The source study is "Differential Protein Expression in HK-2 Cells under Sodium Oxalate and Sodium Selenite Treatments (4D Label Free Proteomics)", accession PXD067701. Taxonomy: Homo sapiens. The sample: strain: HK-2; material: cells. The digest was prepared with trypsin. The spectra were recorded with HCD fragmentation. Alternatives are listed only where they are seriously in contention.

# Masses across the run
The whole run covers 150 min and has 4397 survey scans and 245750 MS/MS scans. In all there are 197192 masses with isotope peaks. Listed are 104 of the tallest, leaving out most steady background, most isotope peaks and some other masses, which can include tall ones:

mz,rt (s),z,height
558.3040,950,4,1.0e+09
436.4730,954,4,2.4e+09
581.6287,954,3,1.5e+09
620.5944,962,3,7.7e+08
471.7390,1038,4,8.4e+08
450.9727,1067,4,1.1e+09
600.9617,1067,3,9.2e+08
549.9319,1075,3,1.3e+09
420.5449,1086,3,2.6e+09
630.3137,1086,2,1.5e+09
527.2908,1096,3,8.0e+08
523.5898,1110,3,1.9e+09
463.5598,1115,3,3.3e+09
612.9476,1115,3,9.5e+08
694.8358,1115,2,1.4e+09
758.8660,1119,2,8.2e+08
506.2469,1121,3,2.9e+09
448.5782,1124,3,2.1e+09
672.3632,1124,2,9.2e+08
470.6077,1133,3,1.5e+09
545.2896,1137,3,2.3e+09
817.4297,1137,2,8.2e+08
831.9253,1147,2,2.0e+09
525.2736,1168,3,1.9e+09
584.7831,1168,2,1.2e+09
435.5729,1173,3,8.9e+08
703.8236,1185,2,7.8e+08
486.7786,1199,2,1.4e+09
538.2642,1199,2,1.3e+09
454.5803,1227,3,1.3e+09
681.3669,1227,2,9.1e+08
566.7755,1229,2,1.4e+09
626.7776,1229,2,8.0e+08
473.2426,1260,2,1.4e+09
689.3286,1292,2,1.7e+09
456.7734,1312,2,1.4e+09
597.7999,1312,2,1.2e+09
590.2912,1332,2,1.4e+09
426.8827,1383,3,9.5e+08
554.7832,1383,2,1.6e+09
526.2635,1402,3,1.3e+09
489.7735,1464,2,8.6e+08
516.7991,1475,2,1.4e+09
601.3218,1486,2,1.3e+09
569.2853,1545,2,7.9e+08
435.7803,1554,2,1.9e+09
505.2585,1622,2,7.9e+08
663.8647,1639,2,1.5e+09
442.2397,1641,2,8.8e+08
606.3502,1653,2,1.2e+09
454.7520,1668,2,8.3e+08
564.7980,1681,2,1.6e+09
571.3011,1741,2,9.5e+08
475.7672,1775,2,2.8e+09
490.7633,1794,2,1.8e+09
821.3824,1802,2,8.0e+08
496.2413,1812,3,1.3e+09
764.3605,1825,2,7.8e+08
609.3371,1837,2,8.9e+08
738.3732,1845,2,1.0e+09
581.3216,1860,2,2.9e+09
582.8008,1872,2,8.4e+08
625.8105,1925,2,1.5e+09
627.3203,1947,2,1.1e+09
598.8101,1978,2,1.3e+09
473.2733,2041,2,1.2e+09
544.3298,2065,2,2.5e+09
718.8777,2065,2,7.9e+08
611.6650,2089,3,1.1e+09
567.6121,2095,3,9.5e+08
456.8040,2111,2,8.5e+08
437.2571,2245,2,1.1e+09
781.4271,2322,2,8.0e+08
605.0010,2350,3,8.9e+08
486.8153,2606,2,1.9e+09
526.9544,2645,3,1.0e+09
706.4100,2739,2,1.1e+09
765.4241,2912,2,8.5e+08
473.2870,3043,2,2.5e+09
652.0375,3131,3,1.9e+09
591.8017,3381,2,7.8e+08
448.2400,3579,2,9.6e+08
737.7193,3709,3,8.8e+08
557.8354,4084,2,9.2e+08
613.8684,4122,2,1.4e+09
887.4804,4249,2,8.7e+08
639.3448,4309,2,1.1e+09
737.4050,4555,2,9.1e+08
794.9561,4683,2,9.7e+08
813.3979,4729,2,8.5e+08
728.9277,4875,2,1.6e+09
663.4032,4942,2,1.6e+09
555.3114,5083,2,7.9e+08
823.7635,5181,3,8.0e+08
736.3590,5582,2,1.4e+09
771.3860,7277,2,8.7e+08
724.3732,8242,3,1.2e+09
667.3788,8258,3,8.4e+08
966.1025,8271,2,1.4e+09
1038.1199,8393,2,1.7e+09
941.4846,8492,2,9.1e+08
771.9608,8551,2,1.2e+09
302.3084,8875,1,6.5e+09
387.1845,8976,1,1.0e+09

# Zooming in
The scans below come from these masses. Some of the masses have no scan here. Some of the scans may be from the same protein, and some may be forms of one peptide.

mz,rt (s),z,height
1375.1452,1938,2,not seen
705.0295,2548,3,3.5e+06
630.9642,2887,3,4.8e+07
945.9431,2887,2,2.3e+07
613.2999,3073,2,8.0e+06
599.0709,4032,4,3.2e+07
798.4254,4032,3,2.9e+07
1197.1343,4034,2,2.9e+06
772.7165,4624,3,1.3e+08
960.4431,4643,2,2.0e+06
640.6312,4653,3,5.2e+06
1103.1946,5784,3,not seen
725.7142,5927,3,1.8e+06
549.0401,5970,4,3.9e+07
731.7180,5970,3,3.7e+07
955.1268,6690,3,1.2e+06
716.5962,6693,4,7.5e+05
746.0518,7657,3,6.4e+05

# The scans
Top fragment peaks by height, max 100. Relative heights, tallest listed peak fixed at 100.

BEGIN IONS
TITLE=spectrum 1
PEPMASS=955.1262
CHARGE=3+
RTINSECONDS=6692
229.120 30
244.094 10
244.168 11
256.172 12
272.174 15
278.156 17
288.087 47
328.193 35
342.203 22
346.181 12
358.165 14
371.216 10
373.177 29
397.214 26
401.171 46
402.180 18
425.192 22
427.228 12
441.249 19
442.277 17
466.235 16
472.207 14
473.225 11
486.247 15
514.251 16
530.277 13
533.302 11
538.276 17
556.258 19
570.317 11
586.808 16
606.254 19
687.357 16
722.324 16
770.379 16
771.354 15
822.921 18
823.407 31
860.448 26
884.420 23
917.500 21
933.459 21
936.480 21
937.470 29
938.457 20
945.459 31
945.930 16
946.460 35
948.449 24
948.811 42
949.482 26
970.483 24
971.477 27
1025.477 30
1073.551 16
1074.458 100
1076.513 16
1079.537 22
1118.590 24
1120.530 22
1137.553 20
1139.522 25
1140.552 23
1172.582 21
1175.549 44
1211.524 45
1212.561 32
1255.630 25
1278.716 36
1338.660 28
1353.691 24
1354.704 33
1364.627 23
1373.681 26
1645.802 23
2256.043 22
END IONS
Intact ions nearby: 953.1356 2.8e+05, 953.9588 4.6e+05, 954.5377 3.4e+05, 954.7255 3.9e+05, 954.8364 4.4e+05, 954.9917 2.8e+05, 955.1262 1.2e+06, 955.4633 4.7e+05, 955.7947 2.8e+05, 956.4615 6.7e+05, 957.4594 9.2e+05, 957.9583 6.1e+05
Matches:
  DGDLIATKEEFTAFLHPEEYDYMK with an M+1 precursor, probability 0.90
Source protein: Calumenin (CALU, O43852)
Fragment matches: 278.156 (y(2)+), 288.087 (b(3)+), 373.177 (a(4)+), 401.171 (b(4)+), 514.251 (b(5)+), 556.258 (y(4)+), 606.254 (y(9)++), 1074.458 (y(8)+), 1139.522 (y(18)++), 1211.524 (y(9)+), 1373.681 (b(13)-H2O+)

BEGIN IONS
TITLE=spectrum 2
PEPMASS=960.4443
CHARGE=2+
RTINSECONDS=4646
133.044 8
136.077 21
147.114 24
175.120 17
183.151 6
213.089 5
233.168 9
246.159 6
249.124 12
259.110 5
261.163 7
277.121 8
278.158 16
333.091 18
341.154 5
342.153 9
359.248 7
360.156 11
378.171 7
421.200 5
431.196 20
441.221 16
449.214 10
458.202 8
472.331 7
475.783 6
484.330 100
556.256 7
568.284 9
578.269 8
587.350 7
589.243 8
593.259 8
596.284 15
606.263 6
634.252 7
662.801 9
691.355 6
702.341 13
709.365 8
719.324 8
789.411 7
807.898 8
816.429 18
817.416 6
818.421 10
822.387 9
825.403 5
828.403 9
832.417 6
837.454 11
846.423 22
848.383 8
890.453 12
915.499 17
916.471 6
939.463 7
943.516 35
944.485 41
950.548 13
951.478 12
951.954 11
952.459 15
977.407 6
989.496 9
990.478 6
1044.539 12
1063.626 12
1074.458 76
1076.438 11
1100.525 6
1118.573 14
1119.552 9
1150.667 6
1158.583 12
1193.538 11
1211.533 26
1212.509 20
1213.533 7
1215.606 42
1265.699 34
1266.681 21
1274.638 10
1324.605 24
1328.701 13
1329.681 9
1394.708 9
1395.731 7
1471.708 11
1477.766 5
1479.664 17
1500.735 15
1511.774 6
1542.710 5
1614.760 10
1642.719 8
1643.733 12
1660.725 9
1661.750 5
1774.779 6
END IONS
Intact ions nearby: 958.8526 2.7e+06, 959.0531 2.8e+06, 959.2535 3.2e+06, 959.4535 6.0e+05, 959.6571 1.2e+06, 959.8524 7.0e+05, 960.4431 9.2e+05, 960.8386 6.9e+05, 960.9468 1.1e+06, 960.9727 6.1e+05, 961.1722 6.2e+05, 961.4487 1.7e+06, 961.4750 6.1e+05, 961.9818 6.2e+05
Matches:
  EFTAFLHPEEYDYMK, probability 0.99
Source protein: Calumenin (CALU, O43852)
Fragment matches: 136.077 (imm Y), 147.114 (y(1)+), 249.124 (a(2)+), 259.110 (b(2)-H2O+), 277.121 (b(2)+), 278.158 (y(2)+), 360.156 (b(3)-H2O+), 378.171 (b(3)+), 431.196 (b(4)-H2O+), 441.221 (y(3)+), 449.214 (b(4)+), 556.256 (y(4)+), 568.284 (a(5)+), 578.269 (b(5)-H2O+), 596.284 (b(5)+), 606.263 (y(9)++), 662.801 (y(10)++), 691.355 (b(6)-H2O+), 709.365 (b(6)+), 719.324 (y(5)+), 822.387 (y(13)++), 828.403 (b(7)-H2O+), 846.423 (b(7)+), 977.407 (y(7)+), 1074.458 (y(8)+), 1211.533 (y(9)+), 1324.605 (y(10)+), 1479.664 (b(12)+), 1542.710 (y(12)+), 1642.719 (b(13)+), 1643.733 (b(13)+ isotope)

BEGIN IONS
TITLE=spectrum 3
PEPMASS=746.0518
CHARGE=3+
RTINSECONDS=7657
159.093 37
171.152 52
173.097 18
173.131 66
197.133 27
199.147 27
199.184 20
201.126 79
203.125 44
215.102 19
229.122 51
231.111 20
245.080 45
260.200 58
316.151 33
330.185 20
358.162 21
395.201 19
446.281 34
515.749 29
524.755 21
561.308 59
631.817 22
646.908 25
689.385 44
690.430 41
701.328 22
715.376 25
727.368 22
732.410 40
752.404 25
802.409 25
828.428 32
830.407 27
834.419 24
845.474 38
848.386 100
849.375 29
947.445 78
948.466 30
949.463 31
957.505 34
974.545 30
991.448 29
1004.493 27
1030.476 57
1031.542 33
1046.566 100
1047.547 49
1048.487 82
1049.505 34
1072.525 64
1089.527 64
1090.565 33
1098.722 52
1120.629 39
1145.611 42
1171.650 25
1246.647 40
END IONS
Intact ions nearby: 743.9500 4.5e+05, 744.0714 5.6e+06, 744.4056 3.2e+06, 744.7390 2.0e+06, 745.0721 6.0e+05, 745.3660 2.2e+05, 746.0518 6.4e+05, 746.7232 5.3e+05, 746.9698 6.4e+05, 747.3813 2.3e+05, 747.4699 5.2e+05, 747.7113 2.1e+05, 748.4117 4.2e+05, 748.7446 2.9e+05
Matches:
  IDGDKDGFVTVDELK[Carbamyl]DWIK, probability 0.90
Source protein: Calumenin (CALU, O43852)
Fragment matches: 159.093 (imm W), 201.126 (a(2)+), 229.122 (b(2)+), 245.080 (internal DE), 260.200 (y(2)+), 316.151 (internal TVD), 358.162 (internal DEL), 446.281 (y(3)+), 515.749 (b(10)-H2O++), 524.755 (b(10)++), 561.308 (y(4)+), 701.328 (b(7)+), 715.376 (y(5)-NH3+), 732.410 (y(5)+), 845.474 (y(6)+), 848.386 (b(8)+), 947.445 (b(9)+), 957.505 (y(7)-NH3+), 974.545 (y(7)+), 1004.493 (y(17)++), 1030.476 (b(10)-H2O+), 1048.487 (b(10)+), 1072.525 (y(8)-NH3+)

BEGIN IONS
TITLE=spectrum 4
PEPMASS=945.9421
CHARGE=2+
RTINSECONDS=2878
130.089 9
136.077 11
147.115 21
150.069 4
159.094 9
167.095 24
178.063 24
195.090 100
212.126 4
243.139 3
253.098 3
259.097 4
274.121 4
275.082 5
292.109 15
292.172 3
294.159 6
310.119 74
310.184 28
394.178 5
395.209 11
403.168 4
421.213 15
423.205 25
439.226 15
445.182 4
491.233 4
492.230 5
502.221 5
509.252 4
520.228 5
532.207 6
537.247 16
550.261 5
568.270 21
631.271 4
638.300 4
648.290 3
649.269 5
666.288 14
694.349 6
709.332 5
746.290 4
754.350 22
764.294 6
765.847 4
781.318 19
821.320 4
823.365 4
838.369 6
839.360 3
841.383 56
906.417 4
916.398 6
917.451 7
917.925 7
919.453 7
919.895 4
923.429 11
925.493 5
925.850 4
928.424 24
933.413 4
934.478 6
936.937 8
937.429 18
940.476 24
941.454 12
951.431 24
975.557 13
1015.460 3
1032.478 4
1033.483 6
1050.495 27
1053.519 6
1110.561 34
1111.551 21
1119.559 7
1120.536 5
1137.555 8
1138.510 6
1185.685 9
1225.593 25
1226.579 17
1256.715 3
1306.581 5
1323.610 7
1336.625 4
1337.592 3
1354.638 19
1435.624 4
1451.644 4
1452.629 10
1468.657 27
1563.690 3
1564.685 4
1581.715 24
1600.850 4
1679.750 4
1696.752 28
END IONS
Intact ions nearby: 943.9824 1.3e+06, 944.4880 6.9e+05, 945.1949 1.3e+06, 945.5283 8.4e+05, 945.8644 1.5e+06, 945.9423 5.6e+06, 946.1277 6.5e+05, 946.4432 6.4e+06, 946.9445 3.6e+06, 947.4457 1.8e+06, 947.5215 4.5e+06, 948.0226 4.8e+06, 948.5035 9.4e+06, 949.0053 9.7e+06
Matches:
  GHDLNEDGLVSWEEYK, probability 0.99
Source protein: Calumenin (CALU, O43852)
Fragment matches: 130.089 (y(1)-NH3+), 136.077 (imm Y), 147.115 (y(1)+), 159.094 (imm W), 167.095 (a(2)+), 195.090 (b(2)+), 253.098 (internal HD), 259.097 (internal EE), 274.121 (internal SW), 292.109 (b(3)-H2O+), 310.119 (b(3)+), 310.184 (y(2)+), 395.209 (a(4)+), 403.168 (internal SWE), 421.213 (y(3)-H2O+), 423.205 (b(4)+), 439.226 (y(3)+), 509.252 (a(5)+), 520.228 (b(5)-NH3+), 532.207 (internal SWEE), 537.247 (b(5)+), 550.261 (y(4)-H2O+), 568.270 (y(4)+), 638.300 (a(6)+), 648.290 (b(6)-H2O+), 649.269 (b(6)-NH3+), 666.288 (b(6)+), 754.350 (y(5)+), 764.294 (b(7)-NH3+), 781.318 (b(7)+), 821.320 (b(8)-NH3+), 823.365 (y(6)-H2O+), 841.383 (y(6)+), 923.429 (y(7)-NH3+), 933.413 (b(9)-H2O+), 936.937 (precursor-H2O++), 937.429 (precursor-NH3++), 951.431 (b(9)+), 1032.478 (b(10)-H2O+), 1033.483 (b(10)-NH3+), 1050.495 (b(10)+), 1053.519 (y(8)+), 1110.561 (y(9)+), 1225.593 (y(10)+), 1306.581 (b(12)-NH3+), 1323.610 (b(12)+), 1336.625 (y(11)-H2O+), 1337.592 (y(11)-NH3+), 1354.638 (y(11)+), 1435.624 (b(13)-NH3+), 1451.644 (y(12)-NH3+), 1468.657 (y(12)+), 1563.690 (b(14)-H2O+), 1564.685 (b(14)-NH3+), 1581.715 (b(14)+), 1679.750 (y(14)-NH3+)

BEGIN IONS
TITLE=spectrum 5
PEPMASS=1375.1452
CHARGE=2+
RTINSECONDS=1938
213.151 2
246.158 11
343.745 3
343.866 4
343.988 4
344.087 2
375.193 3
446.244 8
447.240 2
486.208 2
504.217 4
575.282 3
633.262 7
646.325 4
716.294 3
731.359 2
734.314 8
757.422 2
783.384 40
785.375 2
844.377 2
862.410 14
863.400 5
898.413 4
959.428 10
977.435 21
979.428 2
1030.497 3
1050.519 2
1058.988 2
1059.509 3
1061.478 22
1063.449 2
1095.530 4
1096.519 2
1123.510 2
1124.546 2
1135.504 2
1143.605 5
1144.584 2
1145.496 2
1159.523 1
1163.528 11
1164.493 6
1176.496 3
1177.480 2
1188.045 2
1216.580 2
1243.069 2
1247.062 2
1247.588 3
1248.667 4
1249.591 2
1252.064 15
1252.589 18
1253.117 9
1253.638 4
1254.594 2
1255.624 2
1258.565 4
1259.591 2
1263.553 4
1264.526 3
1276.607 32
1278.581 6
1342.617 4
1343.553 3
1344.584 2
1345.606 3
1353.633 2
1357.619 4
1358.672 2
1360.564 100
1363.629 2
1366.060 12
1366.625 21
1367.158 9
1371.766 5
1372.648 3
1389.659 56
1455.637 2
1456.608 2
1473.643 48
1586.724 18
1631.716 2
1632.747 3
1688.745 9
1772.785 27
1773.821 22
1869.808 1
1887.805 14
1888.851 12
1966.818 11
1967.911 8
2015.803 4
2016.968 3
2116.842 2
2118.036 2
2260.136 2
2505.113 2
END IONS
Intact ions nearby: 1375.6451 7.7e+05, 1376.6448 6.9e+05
Matches:
  MDKEETKDWILPSDYDHAEAEAR, probability 0.99
Source protein: Calumenin (CALU, O43852)
Fragment matches: 246.158 (y(2)+), 375.193 (y(3)+), 446.244 (y(4)+), 486.208 (b(4)-H2O+), 504.217 (b(4)+), 575.282 (y(5)+), 633.262 (b(5)+), 646.325 (y(6)+), 716.294 (b(6)-H2O+), 734.314 (b(6)+), 783.384 (y(7)+), 785.375 (y(14)-NH3++), 844.377 (b(7)-H2O+), 862.410 (b(7)+), 898.413 (y(8)+), 959.428 (b(8)-H2O+), 977.435 (b(8)+), 1058.988 (y(18)++), 1061.478 (y(9)+), 1123.510 (y(19)++), 1145.496 (b(9)-H2O+), 1163.528 (b(9)+), 1176.496 (y(10)+), 1188.045 (b(20)++), 1243.069 (y(21)-H2O++), 1258.565 (b(10)-H2O+), 1259.591 (b(10)-NH3+), 1263.553 (y(11)+), 1276.607 (b(10)+), 1343.553 (y(12)-NH3+), 1360.564 (y(12)+), 1366.625 (precursor-NH3++), 1372.648 (b(11)-NH3+), 1389.659 (b(11)+), 1455.637 (y(13)-H2O+), 1456.608 (y(13)-NH3+), 1473.643 (y(13)+), 1586.724 (y(14)+), 1869.808 (y(16)-H2O+)

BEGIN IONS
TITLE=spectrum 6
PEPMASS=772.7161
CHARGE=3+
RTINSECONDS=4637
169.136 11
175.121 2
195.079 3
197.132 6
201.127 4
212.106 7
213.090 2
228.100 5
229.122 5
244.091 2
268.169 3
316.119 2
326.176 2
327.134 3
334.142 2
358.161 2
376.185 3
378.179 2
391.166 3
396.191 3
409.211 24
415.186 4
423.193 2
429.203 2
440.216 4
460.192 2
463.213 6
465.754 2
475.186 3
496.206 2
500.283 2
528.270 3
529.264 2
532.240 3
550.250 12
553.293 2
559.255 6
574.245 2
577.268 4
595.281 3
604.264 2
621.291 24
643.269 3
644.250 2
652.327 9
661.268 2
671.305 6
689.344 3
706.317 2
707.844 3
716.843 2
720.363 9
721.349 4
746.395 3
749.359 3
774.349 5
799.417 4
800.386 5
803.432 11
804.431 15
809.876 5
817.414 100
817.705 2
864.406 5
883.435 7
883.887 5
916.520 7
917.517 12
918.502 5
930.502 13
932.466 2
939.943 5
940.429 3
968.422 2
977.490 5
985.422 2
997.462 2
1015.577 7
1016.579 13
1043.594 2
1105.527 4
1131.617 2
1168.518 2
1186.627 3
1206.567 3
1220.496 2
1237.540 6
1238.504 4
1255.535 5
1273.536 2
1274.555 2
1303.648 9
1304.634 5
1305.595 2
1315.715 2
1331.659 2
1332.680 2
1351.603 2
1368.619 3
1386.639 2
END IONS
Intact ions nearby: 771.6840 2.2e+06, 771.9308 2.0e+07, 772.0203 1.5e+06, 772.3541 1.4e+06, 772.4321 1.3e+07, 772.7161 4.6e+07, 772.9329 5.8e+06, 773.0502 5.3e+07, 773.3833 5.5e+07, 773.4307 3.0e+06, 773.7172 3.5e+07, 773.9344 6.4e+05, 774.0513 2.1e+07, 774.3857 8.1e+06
Matches:
  DLEAAGAERSPC[Carbamidomethyl]PEAAAPPPGPR, probability 0.45
Source protein: G protein-regulated inducer of neurite outgrowth 1 (GPRIN1, Q7Z2K8), if the peptide is right
Fragment matches: 175.121 (y(1)+), 201.127 (a(2)+), 229.122 (b(2)+), 358.161 (b(3)+), 429.203 (b(4)+), 1386.639 (y(14)-NH3+)

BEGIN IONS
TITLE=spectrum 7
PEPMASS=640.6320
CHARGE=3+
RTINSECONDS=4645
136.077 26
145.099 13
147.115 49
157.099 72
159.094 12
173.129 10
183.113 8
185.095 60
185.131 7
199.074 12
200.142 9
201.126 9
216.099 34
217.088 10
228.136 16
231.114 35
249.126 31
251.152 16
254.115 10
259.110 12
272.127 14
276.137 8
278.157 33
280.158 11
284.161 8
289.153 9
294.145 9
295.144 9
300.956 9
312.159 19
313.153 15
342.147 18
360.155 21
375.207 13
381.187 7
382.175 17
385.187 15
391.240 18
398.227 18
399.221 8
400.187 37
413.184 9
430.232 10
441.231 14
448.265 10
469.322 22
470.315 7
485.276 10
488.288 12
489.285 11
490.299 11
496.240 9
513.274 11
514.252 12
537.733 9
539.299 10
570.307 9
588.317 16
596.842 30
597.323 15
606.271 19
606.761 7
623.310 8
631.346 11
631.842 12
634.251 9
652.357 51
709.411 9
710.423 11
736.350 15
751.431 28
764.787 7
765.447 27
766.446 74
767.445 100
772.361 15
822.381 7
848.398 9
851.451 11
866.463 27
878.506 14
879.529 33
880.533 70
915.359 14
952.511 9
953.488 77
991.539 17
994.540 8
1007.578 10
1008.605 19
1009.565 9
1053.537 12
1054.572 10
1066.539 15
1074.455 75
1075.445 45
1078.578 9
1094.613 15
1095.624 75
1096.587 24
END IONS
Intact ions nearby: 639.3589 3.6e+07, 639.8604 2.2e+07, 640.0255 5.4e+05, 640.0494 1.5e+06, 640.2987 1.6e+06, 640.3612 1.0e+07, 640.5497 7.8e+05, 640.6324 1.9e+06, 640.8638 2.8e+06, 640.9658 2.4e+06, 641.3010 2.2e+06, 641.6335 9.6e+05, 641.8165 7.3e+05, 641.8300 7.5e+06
The same neutral mass as scan 2, in a different charge state and at about the same time. The peaks in common include that scan's y(1)+, y(2)+, y(8)+, y(9)++ and y(13)++.
Matches:
  EFTAFLHPEEYDYMK, probability 0.50
Source protein: Calumenin (CALU, O43852), if the peptide is right
Fragment matches: 136.077 (imm Y), 147.115 (y(1)+), 249.126 (a(2)+), 259.110 (b(2)-H2O+), 278.157 (y(2)+), 360.155 (y(5)++), 537.733 (y(8)++), 606.271 (y(9)++), 736.350 (y(11)++), 822.381 (y(13)++), 1074.455 (y(8)+)

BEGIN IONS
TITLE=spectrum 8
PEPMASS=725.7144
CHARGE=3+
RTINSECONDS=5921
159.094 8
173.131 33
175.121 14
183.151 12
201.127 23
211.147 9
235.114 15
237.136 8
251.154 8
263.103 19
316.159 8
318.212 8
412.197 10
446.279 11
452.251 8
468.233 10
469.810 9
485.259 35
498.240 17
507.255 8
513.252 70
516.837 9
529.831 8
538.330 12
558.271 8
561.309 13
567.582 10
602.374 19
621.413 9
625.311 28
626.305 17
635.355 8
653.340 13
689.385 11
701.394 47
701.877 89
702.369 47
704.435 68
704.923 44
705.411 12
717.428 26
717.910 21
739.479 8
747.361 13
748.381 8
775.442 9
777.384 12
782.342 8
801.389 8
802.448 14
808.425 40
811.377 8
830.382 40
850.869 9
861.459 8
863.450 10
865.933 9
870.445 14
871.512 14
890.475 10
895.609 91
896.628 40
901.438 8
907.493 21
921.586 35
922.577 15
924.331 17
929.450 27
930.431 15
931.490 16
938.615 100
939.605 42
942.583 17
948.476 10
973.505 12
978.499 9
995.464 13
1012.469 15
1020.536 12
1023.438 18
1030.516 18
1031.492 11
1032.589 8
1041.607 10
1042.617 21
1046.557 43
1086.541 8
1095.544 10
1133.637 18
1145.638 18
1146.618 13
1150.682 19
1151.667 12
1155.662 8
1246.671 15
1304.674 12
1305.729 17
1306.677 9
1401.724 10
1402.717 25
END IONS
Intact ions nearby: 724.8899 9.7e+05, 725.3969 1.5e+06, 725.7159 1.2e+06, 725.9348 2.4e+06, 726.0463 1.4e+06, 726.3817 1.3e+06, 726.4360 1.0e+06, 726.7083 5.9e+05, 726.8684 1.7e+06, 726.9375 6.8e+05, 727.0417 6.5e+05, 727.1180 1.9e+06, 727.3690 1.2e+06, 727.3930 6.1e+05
Matches:
  IDGD[Dehydrated]KDGFVTVDELKDWIK, probability 0.10
  ID[Dehydrated]GDKDGFVTVDELKDWIK, probability 0.10
  IDGDKD[Dehydrated]GFVTVDELKDWIK, probability 0.10
Source protein: Calumenin (CALU, O43852), if the peptide is right
Fragment matches (top candidate): 159.094 (imm W), 201.127 (a(2)+), 446.279 (y(3)+), 561.309 (y(4)+), 689.385 (y(5)+), 830.382 (b(8)+), 929.450 (b(9)+), 1012.469 (b(10)-H2O+), 1031.492 (y(18)++), 1046.557 (y(8)+), 1145.638 (y(9)+), 1246.671 (y(10)+)

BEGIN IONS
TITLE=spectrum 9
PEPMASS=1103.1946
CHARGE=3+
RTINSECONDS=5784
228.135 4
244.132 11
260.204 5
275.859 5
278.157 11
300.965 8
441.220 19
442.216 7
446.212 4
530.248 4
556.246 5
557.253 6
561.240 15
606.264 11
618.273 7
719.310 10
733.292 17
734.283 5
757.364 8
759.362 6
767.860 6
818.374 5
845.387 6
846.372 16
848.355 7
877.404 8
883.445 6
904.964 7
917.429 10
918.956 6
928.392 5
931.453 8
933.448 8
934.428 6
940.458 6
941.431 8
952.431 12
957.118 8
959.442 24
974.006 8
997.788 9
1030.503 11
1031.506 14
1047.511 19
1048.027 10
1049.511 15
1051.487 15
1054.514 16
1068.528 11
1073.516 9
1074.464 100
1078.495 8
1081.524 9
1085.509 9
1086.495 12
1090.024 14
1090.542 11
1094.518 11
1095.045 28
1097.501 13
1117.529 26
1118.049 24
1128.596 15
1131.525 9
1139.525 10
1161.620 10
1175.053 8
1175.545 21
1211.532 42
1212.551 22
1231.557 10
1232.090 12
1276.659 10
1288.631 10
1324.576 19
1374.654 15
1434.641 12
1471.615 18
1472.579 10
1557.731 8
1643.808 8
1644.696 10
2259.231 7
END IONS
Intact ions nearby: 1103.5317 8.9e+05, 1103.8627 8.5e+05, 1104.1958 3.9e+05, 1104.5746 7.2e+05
Relative to scan 2, the neutral mass is about 1387.69 Da heavier. Shared peaks include scan 2's y(2)+, y(3)+, y(4)+, y(5)+, y(8)+, y(9)+, y(9)++ and y(10)+.
Matches:
  MADKDGDLIATKEEFTAFLHPEEYDYMK, probability 0.99
Source protein: Calumenin (CALU, O43852)
Fragment matches: 278.157 (y(2)+), 441.220 (y(3)+), 446.212 (b(4)+), 556.246 (y(4)+), 561.240 (b(5)+), 606.264 (y(9)++), 719.310 (y(5)+), 733.292 (b(7)+), 759.362 (b(14)++), 818.374 (a(8)+), 846.372 (b(8)+), 848.355 (y(6)+), 918.956 (b(17)++), 941.431 (b(9)-H2O+), 959.442 (b(9)+), 1030.503 (b(10)+), 1031.506 (b(10)+ isotope), 1074.464 (y(8)+), 1097.501 (precursor-NH3+++), 1117.529 (b(20)++), 1131.525 (b(11)+), 1139.525 (y(18)++), 1175.053 (y(19)++), 1175.545 (y(19)++ isotope), 1211.532 (y(9)+), 1324.576 (y(10)+)

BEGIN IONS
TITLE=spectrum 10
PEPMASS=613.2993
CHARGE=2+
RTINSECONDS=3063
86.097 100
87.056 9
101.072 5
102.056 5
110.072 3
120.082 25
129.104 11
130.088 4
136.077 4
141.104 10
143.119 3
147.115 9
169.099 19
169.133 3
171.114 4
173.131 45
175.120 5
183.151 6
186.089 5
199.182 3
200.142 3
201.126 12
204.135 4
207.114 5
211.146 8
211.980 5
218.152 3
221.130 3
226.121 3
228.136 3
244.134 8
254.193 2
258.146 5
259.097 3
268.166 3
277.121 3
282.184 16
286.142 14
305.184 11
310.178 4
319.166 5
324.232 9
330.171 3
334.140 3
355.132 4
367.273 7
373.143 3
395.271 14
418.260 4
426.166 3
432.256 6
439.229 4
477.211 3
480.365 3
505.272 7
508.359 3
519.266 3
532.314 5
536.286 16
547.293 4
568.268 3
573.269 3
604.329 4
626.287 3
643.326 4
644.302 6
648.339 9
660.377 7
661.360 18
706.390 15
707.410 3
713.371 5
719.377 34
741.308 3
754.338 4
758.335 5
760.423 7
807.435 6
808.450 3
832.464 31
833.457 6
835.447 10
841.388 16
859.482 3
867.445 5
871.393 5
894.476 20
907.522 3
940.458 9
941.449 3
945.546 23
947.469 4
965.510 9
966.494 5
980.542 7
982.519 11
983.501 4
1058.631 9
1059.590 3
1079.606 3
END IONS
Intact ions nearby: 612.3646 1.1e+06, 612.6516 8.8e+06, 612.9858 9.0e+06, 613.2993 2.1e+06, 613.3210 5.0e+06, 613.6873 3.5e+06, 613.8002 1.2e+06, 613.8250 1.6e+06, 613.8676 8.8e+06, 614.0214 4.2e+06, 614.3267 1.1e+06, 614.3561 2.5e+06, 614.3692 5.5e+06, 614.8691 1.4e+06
Relative to scan 4, the neutral mass is about 665.29 Da lighter. Shared peaks include scan 4's y(1)+, y(2)+, y(3)+, y(4)+, y(5)+ and y(6)+. Shifted by that mass: that scan's b(9)+ to 286.142 (b(3)+ here).
Matches:
  DGLVSWEEYK, probability 0.90
Source protein: Calumenin (CALU, O43852)
Fragment matches: 86.097 (imm L/I), 102.056 (imm E), 129.104 (y(1)-H2O+), 130.088 (y(1)-NH3+), 136.077 (imm Y), 147.115 (y(1)+), 258.146 (a(3)+), 286.142 (b(3)+), 310.178 (y(2)+), 439.229 (y(3)+), 568.268 (y(4)+), 754.338 (y(5)+), 841.388 (y(6)+), 940.458 (y(7)+)

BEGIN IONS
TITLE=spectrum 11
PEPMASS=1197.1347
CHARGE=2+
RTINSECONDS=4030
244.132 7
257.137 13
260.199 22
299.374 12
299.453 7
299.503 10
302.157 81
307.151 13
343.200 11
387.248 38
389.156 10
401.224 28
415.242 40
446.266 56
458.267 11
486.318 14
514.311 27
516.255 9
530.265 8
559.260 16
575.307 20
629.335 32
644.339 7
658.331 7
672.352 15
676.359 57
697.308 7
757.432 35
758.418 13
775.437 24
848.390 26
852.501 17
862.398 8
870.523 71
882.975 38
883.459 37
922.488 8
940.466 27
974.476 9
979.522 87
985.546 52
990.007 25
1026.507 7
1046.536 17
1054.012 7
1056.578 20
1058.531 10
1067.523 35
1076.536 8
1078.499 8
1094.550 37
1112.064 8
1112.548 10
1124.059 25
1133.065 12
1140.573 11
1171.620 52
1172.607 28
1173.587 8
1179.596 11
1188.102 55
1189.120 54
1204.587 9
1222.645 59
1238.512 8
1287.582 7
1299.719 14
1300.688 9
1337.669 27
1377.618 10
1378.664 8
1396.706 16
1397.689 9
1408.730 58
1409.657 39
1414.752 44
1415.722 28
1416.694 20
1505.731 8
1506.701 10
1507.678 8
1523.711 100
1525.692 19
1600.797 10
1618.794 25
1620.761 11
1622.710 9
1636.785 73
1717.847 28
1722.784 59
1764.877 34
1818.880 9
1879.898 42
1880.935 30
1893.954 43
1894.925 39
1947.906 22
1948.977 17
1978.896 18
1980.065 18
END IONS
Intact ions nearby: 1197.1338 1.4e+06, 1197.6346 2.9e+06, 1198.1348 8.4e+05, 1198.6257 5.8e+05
Matches:
  LGMIVDKIDADKDGFVTEGELK, probability 0.99
Source protein: a variant or close relative of Calumenin (CALU, O43852)
Fragment matches: 244.132 (internal DK), 260.199 (y(2)+), 302.157 (b(3)+), 343.200 (internal VDK), 387.248 (a(4)+), 401.224 (internal GMIV), 415.242 (b(4)+), 446.266 (y(4)+), 514.311 (b(5)+), 575.307 (y(5)+), 629.335 (b(6)+), 658.331 (y(6)-H2O+), 676.359 (y(6)+), 757.432 (b(7)+), 775.437 (y(7)+), 852.501 (b(8)-H2O+), 870.523 (b(8)+), 882.975 (y(16)++), 922.488 (y(8)+), 940.466 (y(17)++), 974.476 (b(18)++), 979.522 (y(9)+), 985.546 (b(9)+), 990.007 (y(18)++), 1046.536 (y(19)++), 1056.578 (b(10)+), 1058.531 (b(20)-H2O++), 1067.523 (b(20)++), 1076.536 (y(10)-H2O+), 1094.550 (y(10)+), 1112.064 (y(20)++), 1124.059 (b(21)++), 1140.573 (y(21)++), 1171.620 (b(11)+), 1188.102 (precursor-H2O++), 1222.645 (y(11)+), 1299.719 (b(12)+), 1337.669 (y(12)+), 1396.706 (b(13)-H2O+), 1397.689 (b(13)-NH3+), 1408.730 (y(13)+), 1414.752 (b(13)+), 1505.731 (y(14)-H2O+), 1506.701 (y(14)-NH3+), 1523.711 (y(14)+), 1600.797 (b(15)-H2O+), 1618.794 (b(15)+), 1636.785 (y(15)+), 1764.877 (y(16)+), 1879.898 (y(17)+)

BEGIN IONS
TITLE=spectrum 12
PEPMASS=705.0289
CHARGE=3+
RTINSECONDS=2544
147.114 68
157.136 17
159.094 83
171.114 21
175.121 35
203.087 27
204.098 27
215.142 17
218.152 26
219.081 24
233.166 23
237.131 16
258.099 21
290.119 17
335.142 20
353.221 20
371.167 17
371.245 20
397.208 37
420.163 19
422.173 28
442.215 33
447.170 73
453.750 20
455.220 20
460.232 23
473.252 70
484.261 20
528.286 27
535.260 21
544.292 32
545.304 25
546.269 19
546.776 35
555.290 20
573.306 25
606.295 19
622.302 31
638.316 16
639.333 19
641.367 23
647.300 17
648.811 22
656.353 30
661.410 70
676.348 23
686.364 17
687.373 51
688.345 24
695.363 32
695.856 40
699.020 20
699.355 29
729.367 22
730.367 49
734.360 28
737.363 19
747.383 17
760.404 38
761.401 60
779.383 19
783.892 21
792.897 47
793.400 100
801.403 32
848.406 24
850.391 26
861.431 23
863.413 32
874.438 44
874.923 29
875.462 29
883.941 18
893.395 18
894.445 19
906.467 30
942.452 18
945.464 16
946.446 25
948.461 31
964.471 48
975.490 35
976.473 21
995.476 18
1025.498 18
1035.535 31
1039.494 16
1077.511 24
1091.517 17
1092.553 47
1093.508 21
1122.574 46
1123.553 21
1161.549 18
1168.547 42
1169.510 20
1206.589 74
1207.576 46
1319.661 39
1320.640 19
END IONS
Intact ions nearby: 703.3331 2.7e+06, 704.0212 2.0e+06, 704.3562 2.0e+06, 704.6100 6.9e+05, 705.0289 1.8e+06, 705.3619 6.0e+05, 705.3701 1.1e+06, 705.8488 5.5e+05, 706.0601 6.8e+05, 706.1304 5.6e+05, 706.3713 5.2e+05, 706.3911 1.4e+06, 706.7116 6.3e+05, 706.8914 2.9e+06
Matches:
  HQNLNSVDLQNAAEM[Oxidation]LTAK, probability 0.80
Source protein: Rho GTPase-activating protein 29 (ARHGAP29, Q52LW3), if the peptide is right
Fragment matches: 147.114 (y(1)+), 218.152 (y(2)+), 397.208 (b(7)++), 546.776 (y(10)++), 699.020 (precursor-H2O+++), 699.355 (precursor-NH3+++), 761.401 (y(7)-H2O+), 779.383 (y(7)+), 793.400 (b(7)+), 948.461 (b(17)++), 964.471 (y(9)+), 1092.553 (y(10)+), 1320.640 (y(12)+)

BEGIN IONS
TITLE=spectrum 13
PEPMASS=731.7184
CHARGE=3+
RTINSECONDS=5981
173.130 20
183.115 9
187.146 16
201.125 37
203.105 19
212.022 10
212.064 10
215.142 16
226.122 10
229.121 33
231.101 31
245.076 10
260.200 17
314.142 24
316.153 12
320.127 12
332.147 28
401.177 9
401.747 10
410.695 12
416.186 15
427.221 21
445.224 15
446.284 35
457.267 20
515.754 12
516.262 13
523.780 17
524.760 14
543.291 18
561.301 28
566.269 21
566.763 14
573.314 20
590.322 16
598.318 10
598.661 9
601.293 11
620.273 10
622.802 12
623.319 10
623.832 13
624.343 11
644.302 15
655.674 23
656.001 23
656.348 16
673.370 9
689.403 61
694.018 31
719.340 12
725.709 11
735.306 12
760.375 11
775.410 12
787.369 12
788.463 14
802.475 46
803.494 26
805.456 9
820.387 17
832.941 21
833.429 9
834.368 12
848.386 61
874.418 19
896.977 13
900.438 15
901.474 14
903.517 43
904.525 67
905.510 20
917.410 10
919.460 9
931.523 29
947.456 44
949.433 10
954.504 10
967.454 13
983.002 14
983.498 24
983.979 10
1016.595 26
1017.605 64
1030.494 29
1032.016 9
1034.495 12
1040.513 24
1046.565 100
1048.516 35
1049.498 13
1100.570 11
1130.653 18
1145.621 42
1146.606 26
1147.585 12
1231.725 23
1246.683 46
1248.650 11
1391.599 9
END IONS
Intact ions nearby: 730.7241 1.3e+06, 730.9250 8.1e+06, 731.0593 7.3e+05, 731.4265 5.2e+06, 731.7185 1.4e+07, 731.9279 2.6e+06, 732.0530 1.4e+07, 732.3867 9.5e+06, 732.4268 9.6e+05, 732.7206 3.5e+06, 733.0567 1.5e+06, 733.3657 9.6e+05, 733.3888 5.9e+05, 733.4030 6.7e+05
Compared with scan 3, this peptide measures about 43.00 Da lighter. Recurring here: that scan's b(2)+, b(8)+, b(9)+, b(10)++, y(2)+, y(3)+ and y(4)+. Moved by the same mass, divided by the ion's charge: scan 3's y(5)+ to 689.403, y(6)+ to 802.475, y(17)++ to 983.002.
Matches:
  IDGDKDGFVTVDELKDWIK, probability 0.99
Source protein: Calumenin (CALU, O43852)
Fragment matches: 201.125 (a(2)+), 229.121 (b(2)+), 245.076 (internal DE), 260.200 (y(2)+), 316.153 (internal TVD), 320.127 (internal DGF), 401.747 (y(6)++), 416.186 (b(8)-NH3++), 446.284 (y(3)+), 457.267 (y(7)-H2O++), 515.754 (b(10)-H2O++), 523.780 (y(8)++), 524.760 (b(10)++), 543.291 (y(4)-H2O+), 561.301 (y(4)+), 573.314 (y(9)++), 622.802 (b(12)-H2O++), 623.832 (y(10)++), 655.674 (y(17)+++), 673.370 (y(11)++), 689.403 (y(5)+), 694.018 (y(18)+++), 725.709 (precursor-H2O+++), 775.410 (y(13)++), 802.475 (y(6)+), 820.387 (a(8)+), 832.941 (y(14)++), 848.386 (b(8)+), 874.418 (b(16)++), 896.977 (y(15)++), 931.523 (y(7)+), 947.456 (b(9)+), 954.504 (y(16)++), 967.454 (b(17)++), 983.002 (y(17)++), 983.498 (y(17)++ isotope), 1030.494 (b(10)-H2O+), 1032.016 (y(18)-NH3++), 1040.513 (y(18)++), 1046.565 (y(8)+), 1145.621 (y(9)+), 1147.585 (b(11)+), 1246.683 (y(10)+)

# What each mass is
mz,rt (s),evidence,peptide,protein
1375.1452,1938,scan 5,MDKEETKDWILPSDYDHAEAEAR,CALU
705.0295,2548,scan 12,HQNLNSVDLQNAAEM[Oxidation]LTAK (uncertain),"ARHGAP29, if the peptide is right"
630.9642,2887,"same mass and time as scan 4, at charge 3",GHDLNEDGLVSWEEYK,CALU
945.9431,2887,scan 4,GHDLNEDGLVSWEEYK,CALU
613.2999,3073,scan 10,DGLVSWEEYK,CALU
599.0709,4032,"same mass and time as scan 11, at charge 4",LGMIVDKIDADKDGFVTEGELK,a variant or close relative of CALU
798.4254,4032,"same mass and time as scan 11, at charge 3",LGMIVDKIDADKDGFVTEGELK,a variant or close relative of CALU
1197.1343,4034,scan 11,LGMIVDKIDADKDGFVTEGELK,a variant or close relative of CALU
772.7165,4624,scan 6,DLEAAGAERSPC[Carbamidomethyl]PEAAAPPPGPR (only a guess),"GPRIN1, if the peptide is right"
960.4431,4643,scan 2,EFTAFLHPEEYDYMK,CALU
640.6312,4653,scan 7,EFTAFLHPEEYDYMK (uncertain),"CALU, if the peptide is right"
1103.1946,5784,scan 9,MADKDGDLIATKEEFTAFLHPEEYDYMK,CALU
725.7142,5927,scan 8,IDGD[Dehydrated]KDGFVTVDELKDWIK (only a guess),"CALU, if the peptide is right"
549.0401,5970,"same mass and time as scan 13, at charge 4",IDGDKDGFVTVDELKDWIK,CALU
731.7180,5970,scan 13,IDGDKDGFVTVDELKDWIK,CALU
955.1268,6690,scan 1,DGDLIATKEEFTAFLHPEEYDYMK with an M+1 precursor,CALU
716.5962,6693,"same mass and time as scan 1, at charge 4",DGDLIATKEEFTAFLHPEEYDYMK with an M+1 precursor,CALU
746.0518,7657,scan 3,IDGDKDGFVTVDELK[Carbamyl]DWIK,CALU

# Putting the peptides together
- Scans 1, 2, 3, 4, 5, 9, 10, 11 and 13: 8 peptides of Calumenin (CALU, O43852) or of its close relatives. Scans 7 and 8 may belong here too.